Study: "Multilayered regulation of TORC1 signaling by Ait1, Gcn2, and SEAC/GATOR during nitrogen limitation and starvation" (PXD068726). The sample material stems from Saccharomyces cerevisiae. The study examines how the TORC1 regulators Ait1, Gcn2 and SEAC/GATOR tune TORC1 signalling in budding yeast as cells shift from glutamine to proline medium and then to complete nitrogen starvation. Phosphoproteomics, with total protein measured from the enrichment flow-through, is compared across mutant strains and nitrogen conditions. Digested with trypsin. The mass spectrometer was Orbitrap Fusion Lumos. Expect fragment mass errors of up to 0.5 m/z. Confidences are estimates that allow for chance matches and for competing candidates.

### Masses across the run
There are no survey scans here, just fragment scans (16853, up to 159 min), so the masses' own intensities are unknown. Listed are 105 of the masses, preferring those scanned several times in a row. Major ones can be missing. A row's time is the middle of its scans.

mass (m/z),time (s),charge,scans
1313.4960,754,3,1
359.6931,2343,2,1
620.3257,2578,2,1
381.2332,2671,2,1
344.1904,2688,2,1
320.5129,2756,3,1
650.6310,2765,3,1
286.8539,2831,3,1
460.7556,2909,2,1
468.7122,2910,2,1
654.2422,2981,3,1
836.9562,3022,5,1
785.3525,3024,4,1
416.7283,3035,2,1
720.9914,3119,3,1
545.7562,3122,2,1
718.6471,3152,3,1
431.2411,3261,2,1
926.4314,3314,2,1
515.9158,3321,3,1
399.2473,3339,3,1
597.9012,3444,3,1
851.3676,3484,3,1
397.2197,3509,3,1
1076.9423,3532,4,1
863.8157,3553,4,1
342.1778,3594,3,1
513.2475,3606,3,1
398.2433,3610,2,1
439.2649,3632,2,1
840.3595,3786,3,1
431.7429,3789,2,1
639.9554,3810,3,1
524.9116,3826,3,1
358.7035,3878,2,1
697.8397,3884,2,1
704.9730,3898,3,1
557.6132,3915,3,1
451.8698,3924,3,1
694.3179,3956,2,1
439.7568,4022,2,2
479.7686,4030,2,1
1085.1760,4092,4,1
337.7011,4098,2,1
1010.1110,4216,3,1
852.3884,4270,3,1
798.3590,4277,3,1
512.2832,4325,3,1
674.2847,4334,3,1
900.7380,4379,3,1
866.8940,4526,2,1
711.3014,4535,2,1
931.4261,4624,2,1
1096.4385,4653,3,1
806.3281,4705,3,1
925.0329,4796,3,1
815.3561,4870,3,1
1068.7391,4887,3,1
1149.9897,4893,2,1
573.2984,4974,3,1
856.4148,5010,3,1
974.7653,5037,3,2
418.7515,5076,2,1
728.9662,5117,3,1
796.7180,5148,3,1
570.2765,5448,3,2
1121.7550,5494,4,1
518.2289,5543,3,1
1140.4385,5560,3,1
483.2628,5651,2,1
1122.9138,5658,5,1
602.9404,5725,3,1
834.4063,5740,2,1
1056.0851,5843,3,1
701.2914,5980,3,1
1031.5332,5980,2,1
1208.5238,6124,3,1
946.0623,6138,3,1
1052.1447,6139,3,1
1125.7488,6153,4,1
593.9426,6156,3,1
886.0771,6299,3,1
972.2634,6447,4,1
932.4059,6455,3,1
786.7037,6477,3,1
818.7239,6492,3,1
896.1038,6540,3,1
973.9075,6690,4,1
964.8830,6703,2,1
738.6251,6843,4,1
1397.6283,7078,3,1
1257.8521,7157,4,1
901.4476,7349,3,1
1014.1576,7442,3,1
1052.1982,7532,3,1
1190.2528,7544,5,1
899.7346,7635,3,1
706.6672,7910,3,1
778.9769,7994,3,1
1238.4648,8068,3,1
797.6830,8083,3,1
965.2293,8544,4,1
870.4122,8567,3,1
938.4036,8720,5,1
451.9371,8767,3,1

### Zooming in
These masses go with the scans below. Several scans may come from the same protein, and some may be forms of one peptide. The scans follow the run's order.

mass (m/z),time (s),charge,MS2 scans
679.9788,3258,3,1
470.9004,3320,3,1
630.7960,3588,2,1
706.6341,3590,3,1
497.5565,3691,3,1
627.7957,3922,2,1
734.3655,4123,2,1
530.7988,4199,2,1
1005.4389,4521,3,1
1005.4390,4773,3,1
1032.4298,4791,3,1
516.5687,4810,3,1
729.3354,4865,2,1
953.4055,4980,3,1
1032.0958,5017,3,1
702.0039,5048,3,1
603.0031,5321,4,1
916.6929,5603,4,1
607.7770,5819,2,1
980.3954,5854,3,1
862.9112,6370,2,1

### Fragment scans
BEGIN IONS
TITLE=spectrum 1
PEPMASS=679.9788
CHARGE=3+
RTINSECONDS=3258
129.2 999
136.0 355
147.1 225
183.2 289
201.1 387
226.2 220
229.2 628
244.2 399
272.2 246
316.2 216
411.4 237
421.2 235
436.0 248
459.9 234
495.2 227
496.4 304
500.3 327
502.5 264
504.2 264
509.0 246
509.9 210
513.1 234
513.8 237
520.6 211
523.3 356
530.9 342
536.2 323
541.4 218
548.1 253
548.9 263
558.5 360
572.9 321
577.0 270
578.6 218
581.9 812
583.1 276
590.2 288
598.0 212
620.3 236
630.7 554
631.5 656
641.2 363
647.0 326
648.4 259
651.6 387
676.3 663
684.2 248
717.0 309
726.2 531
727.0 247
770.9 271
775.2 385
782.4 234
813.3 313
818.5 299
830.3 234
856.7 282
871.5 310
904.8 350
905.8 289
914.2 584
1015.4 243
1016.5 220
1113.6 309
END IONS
Leading candidate: LDSSSPNSHPHPSGLNS(+79.97)PK
Match probability: 95%
From: Ingression protein 1 (INN1, P53901)
Fragment ions:
129.2: y1-H2O
147.1: y1
201.1: a2
226.2: y2-H2O
229.2: b2
244.2: y2
316.2: b3
411.4: y3
459.9: y9-H3PO4++
509.0: y9++
577.0: y11-H3PO4++
631.5: b18+++
684.2: b7-NH3 or y7-H3PO4
726.2: y13++
775.2: y14++
782.4: y7
818.5: y15++
856.7: y17-H3PO4++
1113.6: y10

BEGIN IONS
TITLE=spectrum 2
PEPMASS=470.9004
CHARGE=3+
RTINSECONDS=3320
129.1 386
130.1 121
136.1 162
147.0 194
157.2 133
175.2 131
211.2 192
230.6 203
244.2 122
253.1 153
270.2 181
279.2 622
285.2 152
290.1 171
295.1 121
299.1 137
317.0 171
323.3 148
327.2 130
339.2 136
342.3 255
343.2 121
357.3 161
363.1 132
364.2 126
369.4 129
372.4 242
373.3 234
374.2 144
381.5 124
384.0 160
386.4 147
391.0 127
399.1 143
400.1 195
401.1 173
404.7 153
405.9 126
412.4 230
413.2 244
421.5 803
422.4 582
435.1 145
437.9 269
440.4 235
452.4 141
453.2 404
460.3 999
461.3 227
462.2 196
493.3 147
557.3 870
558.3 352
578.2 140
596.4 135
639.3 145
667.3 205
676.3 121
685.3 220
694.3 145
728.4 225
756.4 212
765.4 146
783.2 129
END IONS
Leading candidate: RLSTS(+79.97)SAAPPTSR
Match probability: 40%
Other possibilities: RLST(+79.97)SSAAPPTSR - 30%; RLSTSS(+79.97)AAPPTSR - 15%; RLS(+79.97)TSSAAPPTSR - 10%
From: Meiotic sister-chromatid recombination protein 3 (MSC3, Q05812)
Fragment ions for the leading candidate:
129.1: a1
157.2: y1-H2O
175.2: y1
244.2: y2-H2O
270.2: b2
279.2: y5++
339.2: b3-H2O
357.3: b3
363.1: y3
460.3: y4
461.3: y4 iso1
557.3: y5
558.3: y5 iso1
756.4: b8-H3PO4
783.2: b7

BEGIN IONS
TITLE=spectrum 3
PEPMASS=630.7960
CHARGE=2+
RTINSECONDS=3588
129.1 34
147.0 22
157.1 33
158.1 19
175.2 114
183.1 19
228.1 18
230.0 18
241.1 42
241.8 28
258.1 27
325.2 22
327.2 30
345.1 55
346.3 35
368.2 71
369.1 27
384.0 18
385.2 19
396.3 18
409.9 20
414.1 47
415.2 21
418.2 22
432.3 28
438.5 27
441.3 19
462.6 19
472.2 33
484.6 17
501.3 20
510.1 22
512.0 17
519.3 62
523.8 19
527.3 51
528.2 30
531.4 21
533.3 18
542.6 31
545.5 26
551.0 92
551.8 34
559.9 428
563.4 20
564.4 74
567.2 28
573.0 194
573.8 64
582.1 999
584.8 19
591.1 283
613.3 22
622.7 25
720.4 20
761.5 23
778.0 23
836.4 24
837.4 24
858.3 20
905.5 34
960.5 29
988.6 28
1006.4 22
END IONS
Leading candidate: RTSNS(+79.97)YSPLR
Match probability: 55%
Other possibilities: RTS(+79.97)NSYSPLR - 35%; RTSNSYS(+79.97)PLR - 5%
From: GTPase-activating protein GYP1 (GYP1, Q08484)
Fragment ions for the leading candidate:
129.1: a1
157.1: y1-H2O
175.2: y1
241.1: b2-NH3
258.1: b2
327.2: b3-H2O
345.1: b3
368.2: y3-NH3
385.2: y3
472.2: y4
582.1: prec-H3PO4++
858.3: b7-H2O
905.5: y8-H3PO4
988.6: b9-H3PO4
1006.4: y9-H3PO4

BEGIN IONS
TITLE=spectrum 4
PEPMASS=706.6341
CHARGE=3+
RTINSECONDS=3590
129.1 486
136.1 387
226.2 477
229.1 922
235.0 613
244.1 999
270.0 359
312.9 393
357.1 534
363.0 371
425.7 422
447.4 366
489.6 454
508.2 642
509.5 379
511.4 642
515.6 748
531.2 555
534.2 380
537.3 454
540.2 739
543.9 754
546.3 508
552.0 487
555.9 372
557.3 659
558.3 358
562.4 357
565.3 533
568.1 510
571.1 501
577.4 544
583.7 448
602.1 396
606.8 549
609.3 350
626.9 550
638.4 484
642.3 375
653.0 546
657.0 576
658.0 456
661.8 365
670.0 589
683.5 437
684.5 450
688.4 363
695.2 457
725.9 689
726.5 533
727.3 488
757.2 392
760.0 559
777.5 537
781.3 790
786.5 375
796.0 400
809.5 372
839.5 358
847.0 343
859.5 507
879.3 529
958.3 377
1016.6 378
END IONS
Relative to scan 1, this peptide measures about 79.97 Da heavier. Shared peaks include scan 1's b2, y2 and y13++.
Leading candidate: LDSSS(+79.97)PNSHPHPSGLNS(+79.97)PK
Match probability: 55%
Other possibilities: LDSSSPNS(+79.97)HPHPSGLNS(+79.97)PK - 25%; LDSS(+79.97)SPNSHPHPSGLNS(+79.97)PK - 10%; LDS(+79.97)SSPNSHPHPSGLNS(+79.97)PK - 5%
From: Ingression protein 1 (INN1, P53901)
Fragment ions for the leading candidate:
229.1: b2
244.1: y2
552.0: b10++
557.3: y10++
638.4: y5
695.2: y6
726.5: y13++
781.3: b7
879.3: y8
1016.6: y9

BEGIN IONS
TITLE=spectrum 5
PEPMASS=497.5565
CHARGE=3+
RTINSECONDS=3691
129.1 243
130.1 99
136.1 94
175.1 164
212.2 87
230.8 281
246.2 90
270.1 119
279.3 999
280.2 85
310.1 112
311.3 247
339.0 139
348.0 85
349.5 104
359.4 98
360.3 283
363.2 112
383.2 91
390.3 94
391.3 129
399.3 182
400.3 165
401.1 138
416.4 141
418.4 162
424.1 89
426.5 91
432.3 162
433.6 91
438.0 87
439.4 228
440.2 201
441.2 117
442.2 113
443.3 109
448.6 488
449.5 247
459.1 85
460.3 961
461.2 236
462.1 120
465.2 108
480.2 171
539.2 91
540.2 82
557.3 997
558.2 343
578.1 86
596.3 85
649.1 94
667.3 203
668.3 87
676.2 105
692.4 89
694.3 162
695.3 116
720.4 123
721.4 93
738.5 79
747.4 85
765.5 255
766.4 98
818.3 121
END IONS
Leading candidate: RLS(+79.97)TSS(+79.97)AAPPTSR
Match probability: 30%
Other possibilities: RLS(+79.97)TS(+79.97)SAAPPTSR - 25%; RLSTS(+79.97)S(+79.97)AAPPTSR - 20%; RLST(+79.97)SS(+79.97)AAPPTSR - 10%; none of these - 15%
From: Meiotic sister-chromatid recombination protein 3 (MSC3, Q05812)
Fragment ions for the leading candidate:
129.1: a1
175.1: y1
270.1: b2
279.3: y5++
363.2: y3
383.2: b7-H3PO4++
432.3: b7++
460.3: y4
461.2: y4 iso1
465.2: prec-H3PO4+++
557.3: y5
558.2: y5 iso1
694.3: b6-H3PO4

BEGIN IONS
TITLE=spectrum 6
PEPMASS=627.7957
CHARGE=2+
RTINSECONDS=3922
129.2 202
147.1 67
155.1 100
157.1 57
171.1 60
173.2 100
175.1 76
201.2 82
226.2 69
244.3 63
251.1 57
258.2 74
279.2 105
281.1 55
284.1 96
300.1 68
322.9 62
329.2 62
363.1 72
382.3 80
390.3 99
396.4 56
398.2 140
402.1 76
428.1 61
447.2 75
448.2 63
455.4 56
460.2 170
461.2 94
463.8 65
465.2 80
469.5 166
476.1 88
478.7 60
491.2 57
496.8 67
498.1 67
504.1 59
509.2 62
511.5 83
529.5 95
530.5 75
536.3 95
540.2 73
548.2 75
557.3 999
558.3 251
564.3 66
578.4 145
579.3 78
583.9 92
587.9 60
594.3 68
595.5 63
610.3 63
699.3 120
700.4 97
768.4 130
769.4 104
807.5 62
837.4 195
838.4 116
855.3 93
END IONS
Leading candidate: LSTSS(+79.97)AAPPTSR
Match probability: 75%
Other possibilities: LSTS(+79.97)SAAPPTSR - 15%; LST(+79.97)SSAAPPTSR - 5%
From: Meiotic sister-chromatid recombination protein 3 (MSC3, Q05812)
Fragment ions for the leading candidate:
157.1: y1-H2O
173.2: a2
175.1: y1
201.2: b2
284.1: b3-H2O
363.1: y3
460.2: y4
540.2: y5-NH3
557.3: y5
558.3: y5 iso1
610.3: y6-H2O
699.3: y7
768.4: y8-H3PO4
855.3: y9-H3PO4

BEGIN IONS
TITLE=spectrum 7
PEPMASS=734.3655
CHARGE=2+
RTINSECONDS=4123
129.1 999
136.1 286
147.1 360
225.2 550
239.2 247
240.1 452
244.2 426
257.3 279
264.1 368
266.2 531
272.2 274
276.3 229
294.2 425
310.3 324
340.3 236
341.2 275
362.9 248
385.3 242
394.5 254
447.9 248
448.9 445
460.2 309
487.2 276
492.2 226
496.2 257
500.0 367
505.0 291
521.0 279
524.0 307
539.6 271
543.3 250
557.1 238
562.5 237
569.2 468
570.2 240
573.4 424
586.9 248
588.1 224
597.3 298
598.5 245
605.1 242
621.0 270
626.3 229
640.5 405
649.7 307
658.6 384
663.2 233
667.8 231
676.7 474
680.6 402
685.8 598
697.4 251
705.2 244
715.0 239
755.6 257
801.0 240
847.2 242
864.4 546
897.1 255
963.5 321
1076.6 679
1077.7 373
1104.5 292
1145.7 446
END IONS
Leading candidate: SHS(+79.97)LVSHAPSIPR
Match probability: 99%
From: Meiotic sister-chromatid recombination protein 3 (MSC3, Q05812)
Fragment ions:
225.2: b2
272.2: y2
294.2: b3-H3PO4
385.3: y3
487.2: b4-H2O
505.0: b4
569.2: y5
573.4: y11-H3PO4++
640.5: y6
685.8: prec-H3PO4++
864.4: y8
963.5: y9
1076.6: y10
1077.7: y10 iso1
1145.7: y11-H3PO4

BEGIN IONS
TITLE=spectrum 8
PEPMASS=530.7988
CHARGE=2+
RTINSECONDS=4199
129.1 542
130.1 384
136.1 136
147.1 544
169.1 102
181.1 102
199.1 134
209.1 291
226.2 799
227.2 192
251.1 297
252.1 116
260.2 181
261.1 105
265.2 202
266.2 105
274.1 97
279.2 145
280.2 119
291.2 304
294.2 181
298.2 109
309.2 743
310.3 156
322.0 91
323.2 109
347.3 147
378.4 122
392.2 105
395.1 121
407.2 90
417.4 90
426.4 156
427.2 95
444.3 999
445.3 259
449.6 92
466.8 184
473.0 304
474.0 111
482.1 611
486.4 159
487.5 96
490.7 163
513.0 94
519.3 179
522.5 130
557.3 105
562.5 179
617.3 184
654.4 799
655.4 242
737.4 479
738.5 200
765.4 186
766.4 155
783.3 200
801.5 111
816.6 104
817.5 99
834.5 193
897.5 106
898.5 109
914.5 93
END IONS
Leading candidate: KPT(+79.97)PLPSLK
Match probability: 99%
From: Protein SCP160 (SCP160, P06105)
Fragment ions:
129.1: y1-H2O
147.1: y1
209.1: b2-NH3
226.2: b2
260.2: y2
279.2: y5++
309.2: b3-H3PO4 or b5++
347.3: y3
407.2: b3
444.3: y4
445.3: y4 iso1
466.8: y8++
482.1: prec-H3PO4++
519.3: b5-H3PO4
557.3: y5
617.3: b5
654.4: y6
655.4: y6 iso1
737.4: y7-H3PO4
738.5: y7-H3PO4 iso1
783.3: b7-H2O
801.5: b7
816.6: b8-H3PO4
834.5: y8-H3PO4
914.5: b8

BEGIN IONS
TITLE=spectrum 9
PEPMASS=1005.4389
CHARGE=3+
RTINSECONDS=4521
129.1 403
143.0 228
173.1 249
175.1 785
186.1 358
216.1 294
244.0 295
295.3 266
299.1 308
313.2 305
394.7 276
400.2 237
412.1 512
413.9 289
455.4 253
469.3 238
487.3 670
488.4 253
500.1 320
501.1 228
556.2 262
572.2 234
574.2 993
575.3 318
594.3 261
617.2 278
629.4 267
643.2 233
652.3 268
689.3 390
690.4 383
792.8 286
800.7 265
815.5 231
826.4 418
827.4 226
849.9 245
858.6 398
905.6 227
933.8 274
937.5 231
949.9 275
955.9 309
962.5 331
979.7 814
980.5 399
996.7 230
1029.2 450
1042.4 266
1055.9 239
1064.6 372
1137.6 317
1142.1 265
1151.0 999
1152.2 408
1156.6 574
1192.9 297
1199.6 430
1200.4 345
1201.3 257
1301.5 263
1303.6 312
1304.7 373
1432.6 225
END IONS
Leading candidate: TSQSNVGDAVGNADS(+79.97)VEFNSEHDSPSKR
Match probability: 99%
From: Myo-inositol transporter 1 (ITR1, P30605)
Fragment ions:
175.1: y1
299.1: b3-H2O
413.9: y7++
469.3: y4-H2O
487.3: y4
488.4: y4 iso1
574.2: y5
575.3: y5 iso1
617.2: b6
652.3: y11++
689.3: y6
826.4: y7
827.4: y7 iso1
849.9: y14++
858.6: y15-H3PO4++
1042.4: y9
1064.6: y20-H3PO4++
1156.6: y10
1199.6: y22++
1303.6: y11
1432.6: y12

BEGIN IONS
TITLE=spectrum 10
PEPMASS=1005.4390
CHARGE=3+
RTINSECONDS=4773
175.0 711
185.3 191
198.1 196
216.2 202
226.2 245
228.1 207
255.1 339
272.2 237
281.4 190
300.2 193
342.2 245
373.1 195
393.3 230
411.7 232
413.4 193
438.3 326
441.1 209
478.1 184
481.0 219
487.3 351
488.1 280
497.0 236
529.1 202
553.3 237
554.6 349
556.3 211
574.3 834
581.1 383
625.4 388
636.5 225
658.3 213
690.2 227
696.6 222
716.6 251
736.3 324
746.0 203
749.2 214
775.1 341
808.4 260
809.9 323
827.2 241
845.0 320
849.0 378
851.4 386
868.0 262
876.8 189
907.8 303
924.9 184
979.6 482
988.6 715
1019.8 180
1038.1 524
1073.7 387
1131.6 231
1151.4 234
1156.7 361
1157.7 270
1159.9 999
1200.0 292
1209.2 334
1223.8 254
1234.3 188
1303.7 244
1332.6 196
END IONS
Leading candidate: TS(+79.97)QSNVGDAVGNADSVEFNSEHDSPSKR
Match probability: 45%
Other possibilities: TSQS(+79.97)NVGDAVGNADSVEFNSEHDSPSKR - 30%; T(+79.97)SQSNVGDAVGNADSVEFNSEHDSPSKR - 25%
From: Myo-inositol transporter 1 (ITR1, P30605)
Fragment ions for the leading candidate:
175.0: y1
487.3: y4
556.3: y5-H2O
574.3: y5
736.3: b7-H2O
808.4: y7-H2O
809.9: y14++
851.4: b8-H2O
988.6: y18++
1038.1: y19++
1073.7: y20++
1156.7: y10
1157.7: y10 iso1
1159.9: y22++
1209.2: y23++
1303.7: y11

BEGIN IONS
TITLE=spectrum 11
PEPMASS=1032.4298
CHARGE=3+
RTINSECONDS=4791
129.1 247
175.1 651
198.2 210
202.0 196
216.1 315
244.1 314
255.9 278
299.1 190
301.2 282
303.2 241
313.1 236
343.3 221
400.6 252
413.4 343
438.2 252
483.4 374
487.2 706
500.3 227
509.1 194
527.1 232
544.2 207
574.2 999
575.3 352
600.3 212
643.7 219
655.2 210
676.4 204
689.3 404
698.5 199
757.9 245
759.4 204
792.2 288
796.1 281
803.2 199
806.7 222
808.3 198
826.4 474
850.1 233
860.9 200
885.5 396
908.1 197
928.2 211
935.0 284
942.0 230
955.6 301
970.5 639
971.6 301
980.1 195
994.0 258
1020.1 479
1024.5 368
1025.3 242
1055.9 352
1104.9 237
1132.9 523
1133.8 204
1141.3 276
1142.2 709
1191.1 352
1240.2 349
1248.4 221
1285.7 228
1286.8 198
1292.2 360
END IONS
Leading candidate: TSQSNVGDAVGNADS(+79.97)VEFNS(+79.97)EHDSPSKR selected as M+1
Match probability: 40%
Other possibilities: TS(+79.97)QSNVGDAVGNADSVEFNS(+79.97)EHDSPSKR selected as M+1 - 20%; TSQS(+79.97)NVGDAVGNADSVEFNS(+79.97)EHDSPSKR selected as M+1 - 15%; T(+79.97)SQSNVGDAVGNADSVEFNS(+79.97)EHDSPSKR selected as M+1 - 5%; none of these - 20%
From: Myo-inositol transporter 1 (ITR1, P30605), if the peptide is right
Fragment ions for the leading candidate:
175.1: y1
244.1: y4++
299.1: b3-H2O
303.2: y2
487.2: y4
500.3: b5-H2O
574.2: y5
575.3: y5 iso1
600.3: b6-NH3
689.3: y6
792.2: b16++
808.3: y7-H2O
826.4: y7
955.6: y8
1024.5: y9-H3PO4

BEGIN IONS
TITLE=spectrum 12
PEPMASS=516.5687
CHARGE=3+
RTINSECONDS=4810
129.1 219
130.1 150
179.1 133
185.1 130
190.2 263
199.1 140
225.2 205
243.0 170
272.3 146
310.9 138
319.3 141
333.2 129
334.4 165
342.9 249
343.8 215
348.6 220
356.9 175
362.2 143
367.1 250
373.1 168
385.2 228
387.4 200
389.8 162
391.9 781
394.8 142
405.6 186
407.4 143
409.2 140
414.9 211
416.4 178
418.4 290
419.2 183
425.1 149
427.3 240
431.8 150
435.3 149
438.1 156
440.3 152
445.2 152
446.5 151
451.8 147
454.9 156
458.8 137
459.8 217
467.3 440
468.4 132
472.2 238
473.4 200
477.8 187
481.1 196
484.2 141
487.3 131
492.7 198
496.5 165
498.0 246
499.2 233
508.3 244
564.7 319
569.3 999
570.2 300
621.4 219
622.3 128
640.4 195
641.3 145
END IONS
Against scan 7, this peptide measures about 79.97 Da heavier. The peaks in common include scan 7's y3, y5 and y6.
Leading candidate: S(+79.97)HSLVS(+79.97)HAPSIPR
Match probability: 55%
Other possibilities: SHS(+79.97)LVS(+79.97)HAPSIPR - 40%; S(+79.97)HS(+79.97)LVSHAPSIPR - 5%
From: Meiotic sister-chromatid recombination protein 3 (MSC3, Q05812)
Fragment ions for the leading candidate:
385.2: y3
391.9: b3
472.2: y4
569.3: y5
570.2: y5 iso1
640.4: y6

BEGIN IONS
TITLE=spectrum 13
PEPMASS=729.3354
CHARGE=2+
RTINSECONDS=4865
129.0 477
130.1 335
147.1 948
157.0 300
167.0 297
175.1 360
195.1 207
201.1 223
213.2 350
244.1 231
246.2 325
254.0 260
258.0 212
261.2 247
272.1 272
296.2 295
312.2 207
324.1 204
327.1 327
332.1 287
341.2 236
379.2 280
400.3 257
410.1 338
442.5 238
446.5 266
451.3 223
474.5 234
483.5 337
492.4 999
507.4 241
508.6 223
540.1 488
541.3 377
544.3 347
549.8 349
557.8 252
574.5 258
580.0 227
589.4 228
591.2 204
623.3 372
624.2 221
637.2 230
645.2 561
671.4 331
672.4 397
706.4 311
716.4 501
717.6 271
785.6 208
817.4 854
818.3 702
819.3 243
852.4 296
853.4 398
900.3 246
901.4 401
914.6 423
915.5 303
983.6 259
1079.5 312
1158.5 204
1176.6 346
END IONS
Leading candidate: SSSDS(+79.97)PTATANLVK
Match probability: 85%
Other possibilities: SSS(+79.97)DSPTATANLVK - 5%
From: Meiotic sister-chromatid recombination protein 3 (MSC3, Q05812)
Fragment ions for the leading candidate:
129.0: y1-H2O
147.1: y1 or a2
157.0: b2-H2O
175.1: b2
244.1: b3-H2O
246.2: y2
341.2: y3-H2O
492.4: y10-H3PO4++
544.3: y5 or b5
549.8: y11-H3PO4++
623.3: b6-H2O
645.2: y6
716.4: y7
717.6: y7 iso1
817.4: y8
914.6: y9
915.5: y9 iso1
983.6: y10-H3PO4

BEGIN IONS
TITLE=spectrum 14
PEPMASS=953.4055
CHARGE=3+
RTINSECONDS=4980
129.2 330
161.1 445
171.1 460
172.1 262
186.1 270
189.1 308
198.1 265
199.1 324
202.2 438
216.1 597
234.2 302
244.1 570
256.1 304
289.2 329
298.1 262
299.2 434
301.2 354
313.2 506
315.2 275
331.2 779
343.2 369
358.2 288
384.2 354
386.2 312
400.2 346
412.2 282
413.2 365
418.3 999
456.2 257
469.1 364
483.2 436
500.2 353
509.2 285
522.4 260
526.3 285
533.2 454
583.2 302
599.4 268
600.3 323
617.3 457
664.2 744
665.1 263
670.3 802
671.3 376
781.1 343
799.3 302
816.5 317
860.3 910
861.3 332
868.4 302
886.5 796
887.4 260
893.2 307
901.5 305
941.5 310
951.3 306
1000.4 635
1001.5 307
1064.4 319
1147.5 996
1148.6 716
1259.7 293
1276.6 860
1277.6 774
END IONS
Against scan 9, this peptide measures about 156.10 Da lighter. The peaks in common include scan 9's b6. Moved by the same mass: scan 9's y4 to 331.2 (y3 here), y5 to 418.3 (y4 here), y6 to 533.2 (y5 here), y7 to 670.3 (y6 here), y9 to 886.5 (y8 here).
Leading candidate: TSQSNVGDAVGNADS(+79.97)VEFNSEHDSPSK
Match probability: 98%
From: Myo-inositol transporter 1 (ITR1, P30605)
Fragment ions:
129.2: y1-H2O
161.1: a2
171.1: b2-H2O
189.1: b2
234.2: y2
289.2: a3
331.2: y3
400.2: y7++ or y4-H2O
418.3: y4
500.2: b5-H2O
533.2: y5
599.4: b6-H2O
617.3: b6
670.3: y6
671.3: y6 iso1
799.3: y7
860.3: b9
861.3: b9 iso1
886.5: y8
887.4: y8 iso1
941.5: b10-H2O or y17-H2O++
1000.4: y9
1001.5: y9 iso1
1147.5: y10
1148.6: y10 iso1
1276.6: y11
1277.6: y11 iso1

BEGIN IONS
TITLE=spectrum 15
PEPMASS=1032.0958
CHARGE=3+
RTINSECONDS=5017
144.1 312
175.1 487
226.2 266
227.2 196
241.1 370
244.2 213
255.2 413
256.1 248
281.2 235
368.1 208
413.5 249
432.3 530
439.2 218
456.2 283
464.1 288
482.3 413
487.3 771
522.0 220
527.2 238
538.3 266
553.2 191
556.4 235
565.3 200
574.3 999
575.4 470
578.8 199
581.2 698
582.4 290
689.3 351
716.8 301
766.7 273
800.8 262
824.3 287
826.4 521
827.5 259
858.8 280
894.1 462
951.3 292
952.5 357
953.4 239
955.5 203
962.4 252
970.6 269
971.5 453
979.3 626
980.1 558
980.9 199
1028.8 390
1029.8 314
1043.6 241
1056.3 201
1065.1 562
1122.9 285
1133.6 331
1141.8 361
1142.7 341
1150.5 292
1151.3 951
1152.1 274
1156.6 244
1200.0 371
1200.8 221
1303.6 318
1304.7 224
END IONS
Leading candidate: TS(+79.97)QSNVGDAVGNADS(+79.97)VEFNSEHDSPSKR
Match probability: 40%
Other possibilities: TSQS(+79.97)NVGDAVGNADS(+79.97)VEFNSEHDSPSKR - 40%; T(+79.97)SQSNVGDAVGNADS(+79.97)VEFNSEHDSPSKR - 20%
From: Myo-inositol transporter 1 (ITR1, P30605)
Fragment ions for the leading candidate:
175.1: y1
241.1: a2
244.2: y4++
487.3: y4
556.4: y5-H2O
574.3: y5
575.4: y5 iso1
578.8: y10++
581.2: b5-NH3
582.4: b5-NH3 iso1
689.3: y6
716.8: y12++
766.7: y13++
826.4: y7
827.5: y7 iso1
955.5: y8
1150.5: y22-H3PO4++
1156.6: y10
1200.0: y22++
1303.6: y11

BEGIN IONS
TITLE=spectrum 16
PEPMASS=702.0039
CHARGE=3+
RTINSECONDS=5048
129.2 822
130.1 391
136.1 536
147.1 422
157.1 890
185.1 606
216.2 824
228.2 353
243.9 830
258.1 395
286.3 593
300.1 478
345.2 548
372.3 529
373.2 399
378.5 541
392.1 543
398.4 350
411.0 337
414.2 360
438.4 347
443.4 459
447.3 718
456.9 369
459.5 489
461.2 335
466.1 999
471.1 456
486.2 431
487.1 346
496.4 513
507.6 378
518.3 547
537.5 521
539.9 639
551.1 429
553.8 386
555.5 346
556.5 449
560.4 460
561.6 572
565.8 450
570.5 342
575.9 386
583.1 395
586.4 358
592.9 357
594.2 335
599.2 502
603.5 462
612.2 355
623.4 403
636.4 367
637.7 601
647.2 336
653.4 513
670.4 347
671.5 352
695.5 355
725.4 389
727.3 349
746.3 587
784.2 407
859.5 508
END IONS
Leading candidate: no confident match

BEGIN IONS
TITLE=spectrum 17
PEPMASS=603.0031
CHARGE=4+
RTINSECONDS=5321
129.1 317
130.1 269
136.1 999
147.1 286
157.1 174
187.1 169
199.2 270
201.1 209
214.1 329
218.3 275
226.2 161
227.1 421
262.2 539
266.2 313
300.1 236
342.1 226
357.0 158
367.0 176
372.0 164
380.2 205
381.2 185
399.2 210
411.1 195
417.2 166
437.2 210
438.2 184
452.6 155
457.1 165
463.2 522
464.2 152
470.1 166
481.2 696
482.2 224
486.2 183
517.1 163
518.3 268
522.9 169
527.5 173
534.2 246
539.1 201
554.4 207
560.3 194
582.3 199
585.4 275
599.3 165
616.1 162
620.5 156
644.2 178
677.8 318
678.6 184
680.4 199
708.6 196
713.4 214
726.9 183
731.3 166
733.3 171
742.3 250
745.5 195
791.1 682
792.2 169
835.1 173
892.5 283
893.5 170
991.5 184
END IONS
Leading candidate: HQNTYSPEDS(+79.97)VEFDRFDDK
Match probability: 98%
From: Putative uncharacterized protein YBR285W (YBR285W, P38354)
Fragment ions:
129.1: y1-H2O
136.1: Imm-Y
147.1: y1
262.2: y2
266.2: b2
380.2: b3
463.2: b4-H2O
464.2: b4-H2O iso1
481.2: b4
482.2: b4 iso1
620.5: b10++ or y10-H3PO4++
644.2: b5
680.4: y5
713.4: b6-H2O
726.9: y11++
731.3: b6
791.1: y13-H3PO4++ or y12++

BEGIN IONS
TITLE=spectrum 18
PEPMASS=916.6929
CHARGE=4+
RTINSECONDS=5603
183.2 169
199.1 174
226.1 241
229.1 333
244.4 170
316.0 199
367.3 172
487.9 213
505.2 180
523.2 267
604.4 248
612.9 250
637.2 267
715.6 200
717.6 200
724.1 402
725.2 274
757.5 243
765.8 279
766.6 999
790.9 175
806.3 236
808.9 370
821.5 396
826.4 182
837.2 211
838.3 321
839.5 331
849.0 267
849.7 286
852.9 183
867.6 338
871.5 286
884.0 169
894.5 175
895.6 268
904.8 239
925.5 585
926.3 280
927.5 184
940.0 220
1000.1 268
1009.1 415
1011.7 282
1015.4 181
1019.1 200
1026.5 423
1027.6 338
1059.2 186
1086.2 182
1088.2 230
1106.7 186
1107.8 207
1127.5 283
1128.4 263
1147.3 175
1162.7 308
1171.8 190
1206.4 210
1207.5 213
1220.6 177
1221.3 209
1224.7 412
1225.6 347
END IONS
Leading candidate: LDSSSPNSHPHPSGLNS(+79.97)PKLPPLPTTSNSNFNSR
Match probability: 60%
Other possibilities: LDSSS(+79.97)PNSHPHPSGLNSPKLPPLPTTSNSNFNSR - 20%; LDSSSPNSHPHPS(+79.97)GLNSPKLPPLPTTSNSNFNSR - 5%; LDSSSPNS(+79.97)HPHPSGLNSPKLPPLPTTSNSNFNSR - 5%
From: Ingression protein 1 (INN1, P53901)
Fragment ions for the leading candidate:
229.1: b2
316.0: b3
523.2: y4
612.9: y11++
637.2: y5
724.1: y6
757.5: b15++
766.6: y14++
838.3: y7
849.0: b17-H3PO4++ or y24-H3PO4+++
925.5: y8 or b9
1019.1: y18++
1026.5: y9
1027.6: y9 iso1
1088.2: y30+++
1106.7: b21-H2O++
1127.5: y10
1171.8: b23-H3PO4++
1207.5: y11-NH3
1220.6: b23++ or b24-H3PO4++
1224.7: y11
1225.6: y11 iso1

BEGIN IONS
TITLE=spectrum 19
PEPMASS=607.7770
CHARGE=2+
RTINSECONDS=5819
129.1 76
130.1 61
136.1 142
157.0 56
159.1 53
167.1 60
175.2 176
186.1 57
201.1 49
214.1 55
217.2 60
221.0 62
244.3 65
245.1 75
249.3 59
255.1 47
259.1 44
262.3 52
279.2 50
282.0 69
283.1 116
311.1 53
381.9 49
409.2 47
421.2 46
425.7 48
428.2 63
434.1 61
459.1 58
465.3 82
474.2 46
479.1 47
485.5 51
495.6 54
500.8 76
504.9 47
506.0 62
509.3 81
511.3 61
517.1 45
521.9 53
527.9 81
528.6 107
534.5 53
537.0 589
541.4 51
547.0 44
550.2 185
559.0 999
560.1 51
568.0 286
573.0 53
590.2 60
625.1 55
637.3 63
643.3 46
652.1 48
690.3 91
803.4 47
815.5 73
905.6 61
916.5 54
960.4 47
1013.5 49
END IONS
Leading candidate: RFTS(+79.97)SFFSR
Match probability: 55%
Other possibilities: RFT(+79.97)SSFFSR - 15%; RFTSS(+79.97)FFSR - 15%; none of these - 15%
From: Meiotic sister-chromatid recombination protein 3 (MSC3, Q05812)
Fragment ions for the leading candidate:
129.1: a1
157.0: y1-H2O
175.2: y1
245.1: y2-NH3
262.3: y2
409.2: y3
474.2: b4-H3PO4
559.0: prec-H3PO4++
643.3: y5
960.4: y8-H3PO4

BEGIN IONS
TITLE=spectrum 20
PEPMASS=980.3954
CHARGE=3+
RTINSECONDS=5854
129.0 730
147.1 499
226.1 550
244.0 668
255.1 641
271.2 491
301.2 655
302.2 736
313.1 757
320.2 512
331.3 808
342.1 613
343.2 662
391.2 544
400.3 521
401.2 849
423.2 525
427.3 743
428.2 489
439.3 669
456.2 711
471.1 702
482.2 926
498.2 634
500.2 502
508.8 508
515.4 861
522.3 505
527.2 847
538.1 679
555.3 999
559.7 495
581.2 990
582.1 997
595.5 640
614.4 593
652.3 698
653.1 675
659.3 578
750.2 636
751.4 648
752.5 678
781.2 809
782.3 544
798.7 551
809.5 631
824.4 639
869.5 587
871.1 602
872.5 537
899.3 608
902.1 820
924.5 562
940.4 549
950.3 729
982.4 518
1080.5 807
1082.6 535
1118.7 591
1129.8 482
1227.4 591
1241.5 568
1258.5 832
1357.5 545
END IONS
Leading candidate: TSQS(+79.97)NVGDAVGNADSVEFNSEHDS(+79.97)PSK selected as M+1
Match probability: 45%
Other possibilities: TS(+79.97)QSNVGDAVGNADSVEFNSEHDS(+79.97)PSK selected as M+1 - 30%; T(+79.97)SQSNVGDAVGNADSVEFNSEHDS(+79.97)PSK selected as M+1 - 5%; TSQS(+79.97)NVGDAVGNADSVEFNSEHDSPS(+79.97)K selected as M+1 - 5%
From: Myo-inositol transporter 1 (ITR1, P30605)
Fragment ions for the leading candidate:
147.1: y1
331.3: y3
400.3: y4-H3PO4
498.2: y4
500.2: b5-H3PO4
652.3: y6-H3PO4
750.2: y6
781.2: y22+++ or y7-H3PO4
940.4: b9
950.3: y17++
982.4: y9-H3PO4
1080.5: y9
1227.4: y10
1258.5: y11-H3PO4
1357.5: y12-H3PO4

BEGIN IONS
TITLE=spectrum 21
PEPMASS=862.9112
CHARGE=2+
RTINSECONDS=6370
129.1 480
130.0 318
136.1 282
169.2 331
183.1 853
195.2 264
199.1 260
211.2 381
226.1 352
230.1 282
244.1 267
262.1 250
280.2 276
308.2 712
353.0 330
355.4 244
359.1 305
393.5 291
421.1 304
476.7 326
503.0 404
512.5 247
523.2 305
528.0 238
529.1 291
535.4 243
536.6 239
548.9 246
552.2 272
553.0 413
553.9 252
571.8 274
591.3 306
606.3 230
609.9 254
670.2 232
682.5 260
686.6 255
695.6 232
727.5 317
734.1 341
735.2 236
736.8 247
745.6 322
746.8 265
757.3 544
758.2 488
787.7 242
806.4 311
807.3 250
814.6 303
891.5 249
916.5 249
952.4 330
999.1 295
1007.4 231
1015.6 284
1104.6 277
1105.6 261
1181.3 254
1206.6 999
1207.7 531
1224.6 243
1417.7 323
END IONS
Leading candidate: LPPLPTTSNS(+79.97)NFNSR
Match probability: 45%
Other possibilities: LPPLPTTS(+79.97)NSNFNSR - 20%; LPPLPTT(+79.97)SNSNFNSR - 10%; LPPLPT(+79.97)TSNSNFNSR - 5%; none of these - 20%
From: Ingression protein 1 (INN1, P53901), if the peptide is right
Fragment ions for the leading candidate:
183.1: a2
211.2: b2
244.1: y2-H2O
262.1: y2
280.2: a3
308.2: b3
421.1: b4
523.2: y4
806.4: y14++
1104.6: b11-H3PO4
1206.6: y11-H3PO4
1207.7: y11-H3PO4 iso1
1417.7: y12

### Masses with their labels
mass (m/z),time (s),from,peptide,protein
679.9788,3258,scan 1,LDSSSPNSHPHPSGLNS(+79.97)PK,INN1
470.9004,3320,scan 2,RLSTS(+79.97)SAAPPTSR (site uncertain),MSC3
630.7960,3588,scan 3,RTSNS(+79.97)YSPLR (site uncertain),GYP1
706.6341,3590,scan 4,LDSSS(+79.97)PNSHPHPSGLNS(+79.97)PK (site uncertain),INN1
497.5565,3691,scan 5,RLS(+79.97)TSS(+79.97)AAPPTSR (site uncertain),MSC3
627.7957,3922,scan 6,LSTSS(+79.97)AAPPTSR (site uncertain),MSC3
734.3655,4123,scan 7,SHS(+79.97)LVSHAPSIPR,MSC3
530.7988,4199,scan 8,KPT(+79.97)PLPSLK,SCP160
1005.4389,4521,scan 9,TSQSNVGDAVGNADS(+79.97)VEFNSEHDSPSKR,ITR1
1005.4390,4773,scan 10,TS(+79.97)QSNVGDAVGNADSVEFNSEHDSPSKR (site uncertain),ITR1
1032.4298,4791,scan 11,TSQSNVGDAVGNADS(+79.97)VEFNS(+79.97)EHDSPSKR selected as M+1 (only a guess),"ITR1, if the peptide is right"
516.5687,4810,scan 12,S(+79.97)HSLVS(+79.97)HAPSIPR (site uncertain),MSC3
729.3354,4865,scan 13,SSSDS(+79.97)PTATANLVK (site uncertain),MSC3
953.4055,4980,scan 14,TSQSNVGDAVGNADS(+79.97)VEFNSEHDSPSK,ITR1
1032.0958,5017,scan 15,TS(+79.97)QSNVGDAVGNADS(+79.97)VEFNSEHDSPSKR (site uncertain),ITR1
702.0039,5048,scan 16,unknown,-
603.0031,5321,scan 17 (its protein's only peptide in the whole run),HQNTYSPEDS(+79.97)VEFDRFDDK,YBR285W (rests on one peptide)
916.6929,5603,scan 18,LDSSSPNSHPHPSGLNS(+79.97)PKLPPLPTTSNSNFNSR (site uncertain),INN1
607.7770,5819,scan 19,RFTS(+79.97)SFFSR (site uncertain),MSC3
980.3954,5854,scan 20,TSQS(+79.97)NVGDAVGNADSVEFNSEHDS(+79.97)PSK selected as M+1 (site uncertain),ITR1
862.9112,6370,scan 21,LPPLPTTSNS(+79.97)NFNSR (only a guess),"INN1, if the peptide is right"

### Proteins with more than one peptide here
- Scans 1, 4 and 18: 2 peptides of Ingression protein 1 (INN1, P53901). These scans cover residues 360-393 of its 409 residues. Scan 21 may belong here too.
- Scans 2, 5, 6, 7, 12, 13 and 19: 5 peptides of Meiotic sister-chromatid recombination protein 3 (MSC3, Q05812). These scans cover residues 55-67, 78-90, 388-401 and 410-418 of its 728 residues.
- Scans 9, 10, 14, 15 and 20: 2 peptides of Myo-inositol transporter 1 (ITR1, P30605). These scans cover residues 12-39 of its 584 residues. Scan 11 may belong here too.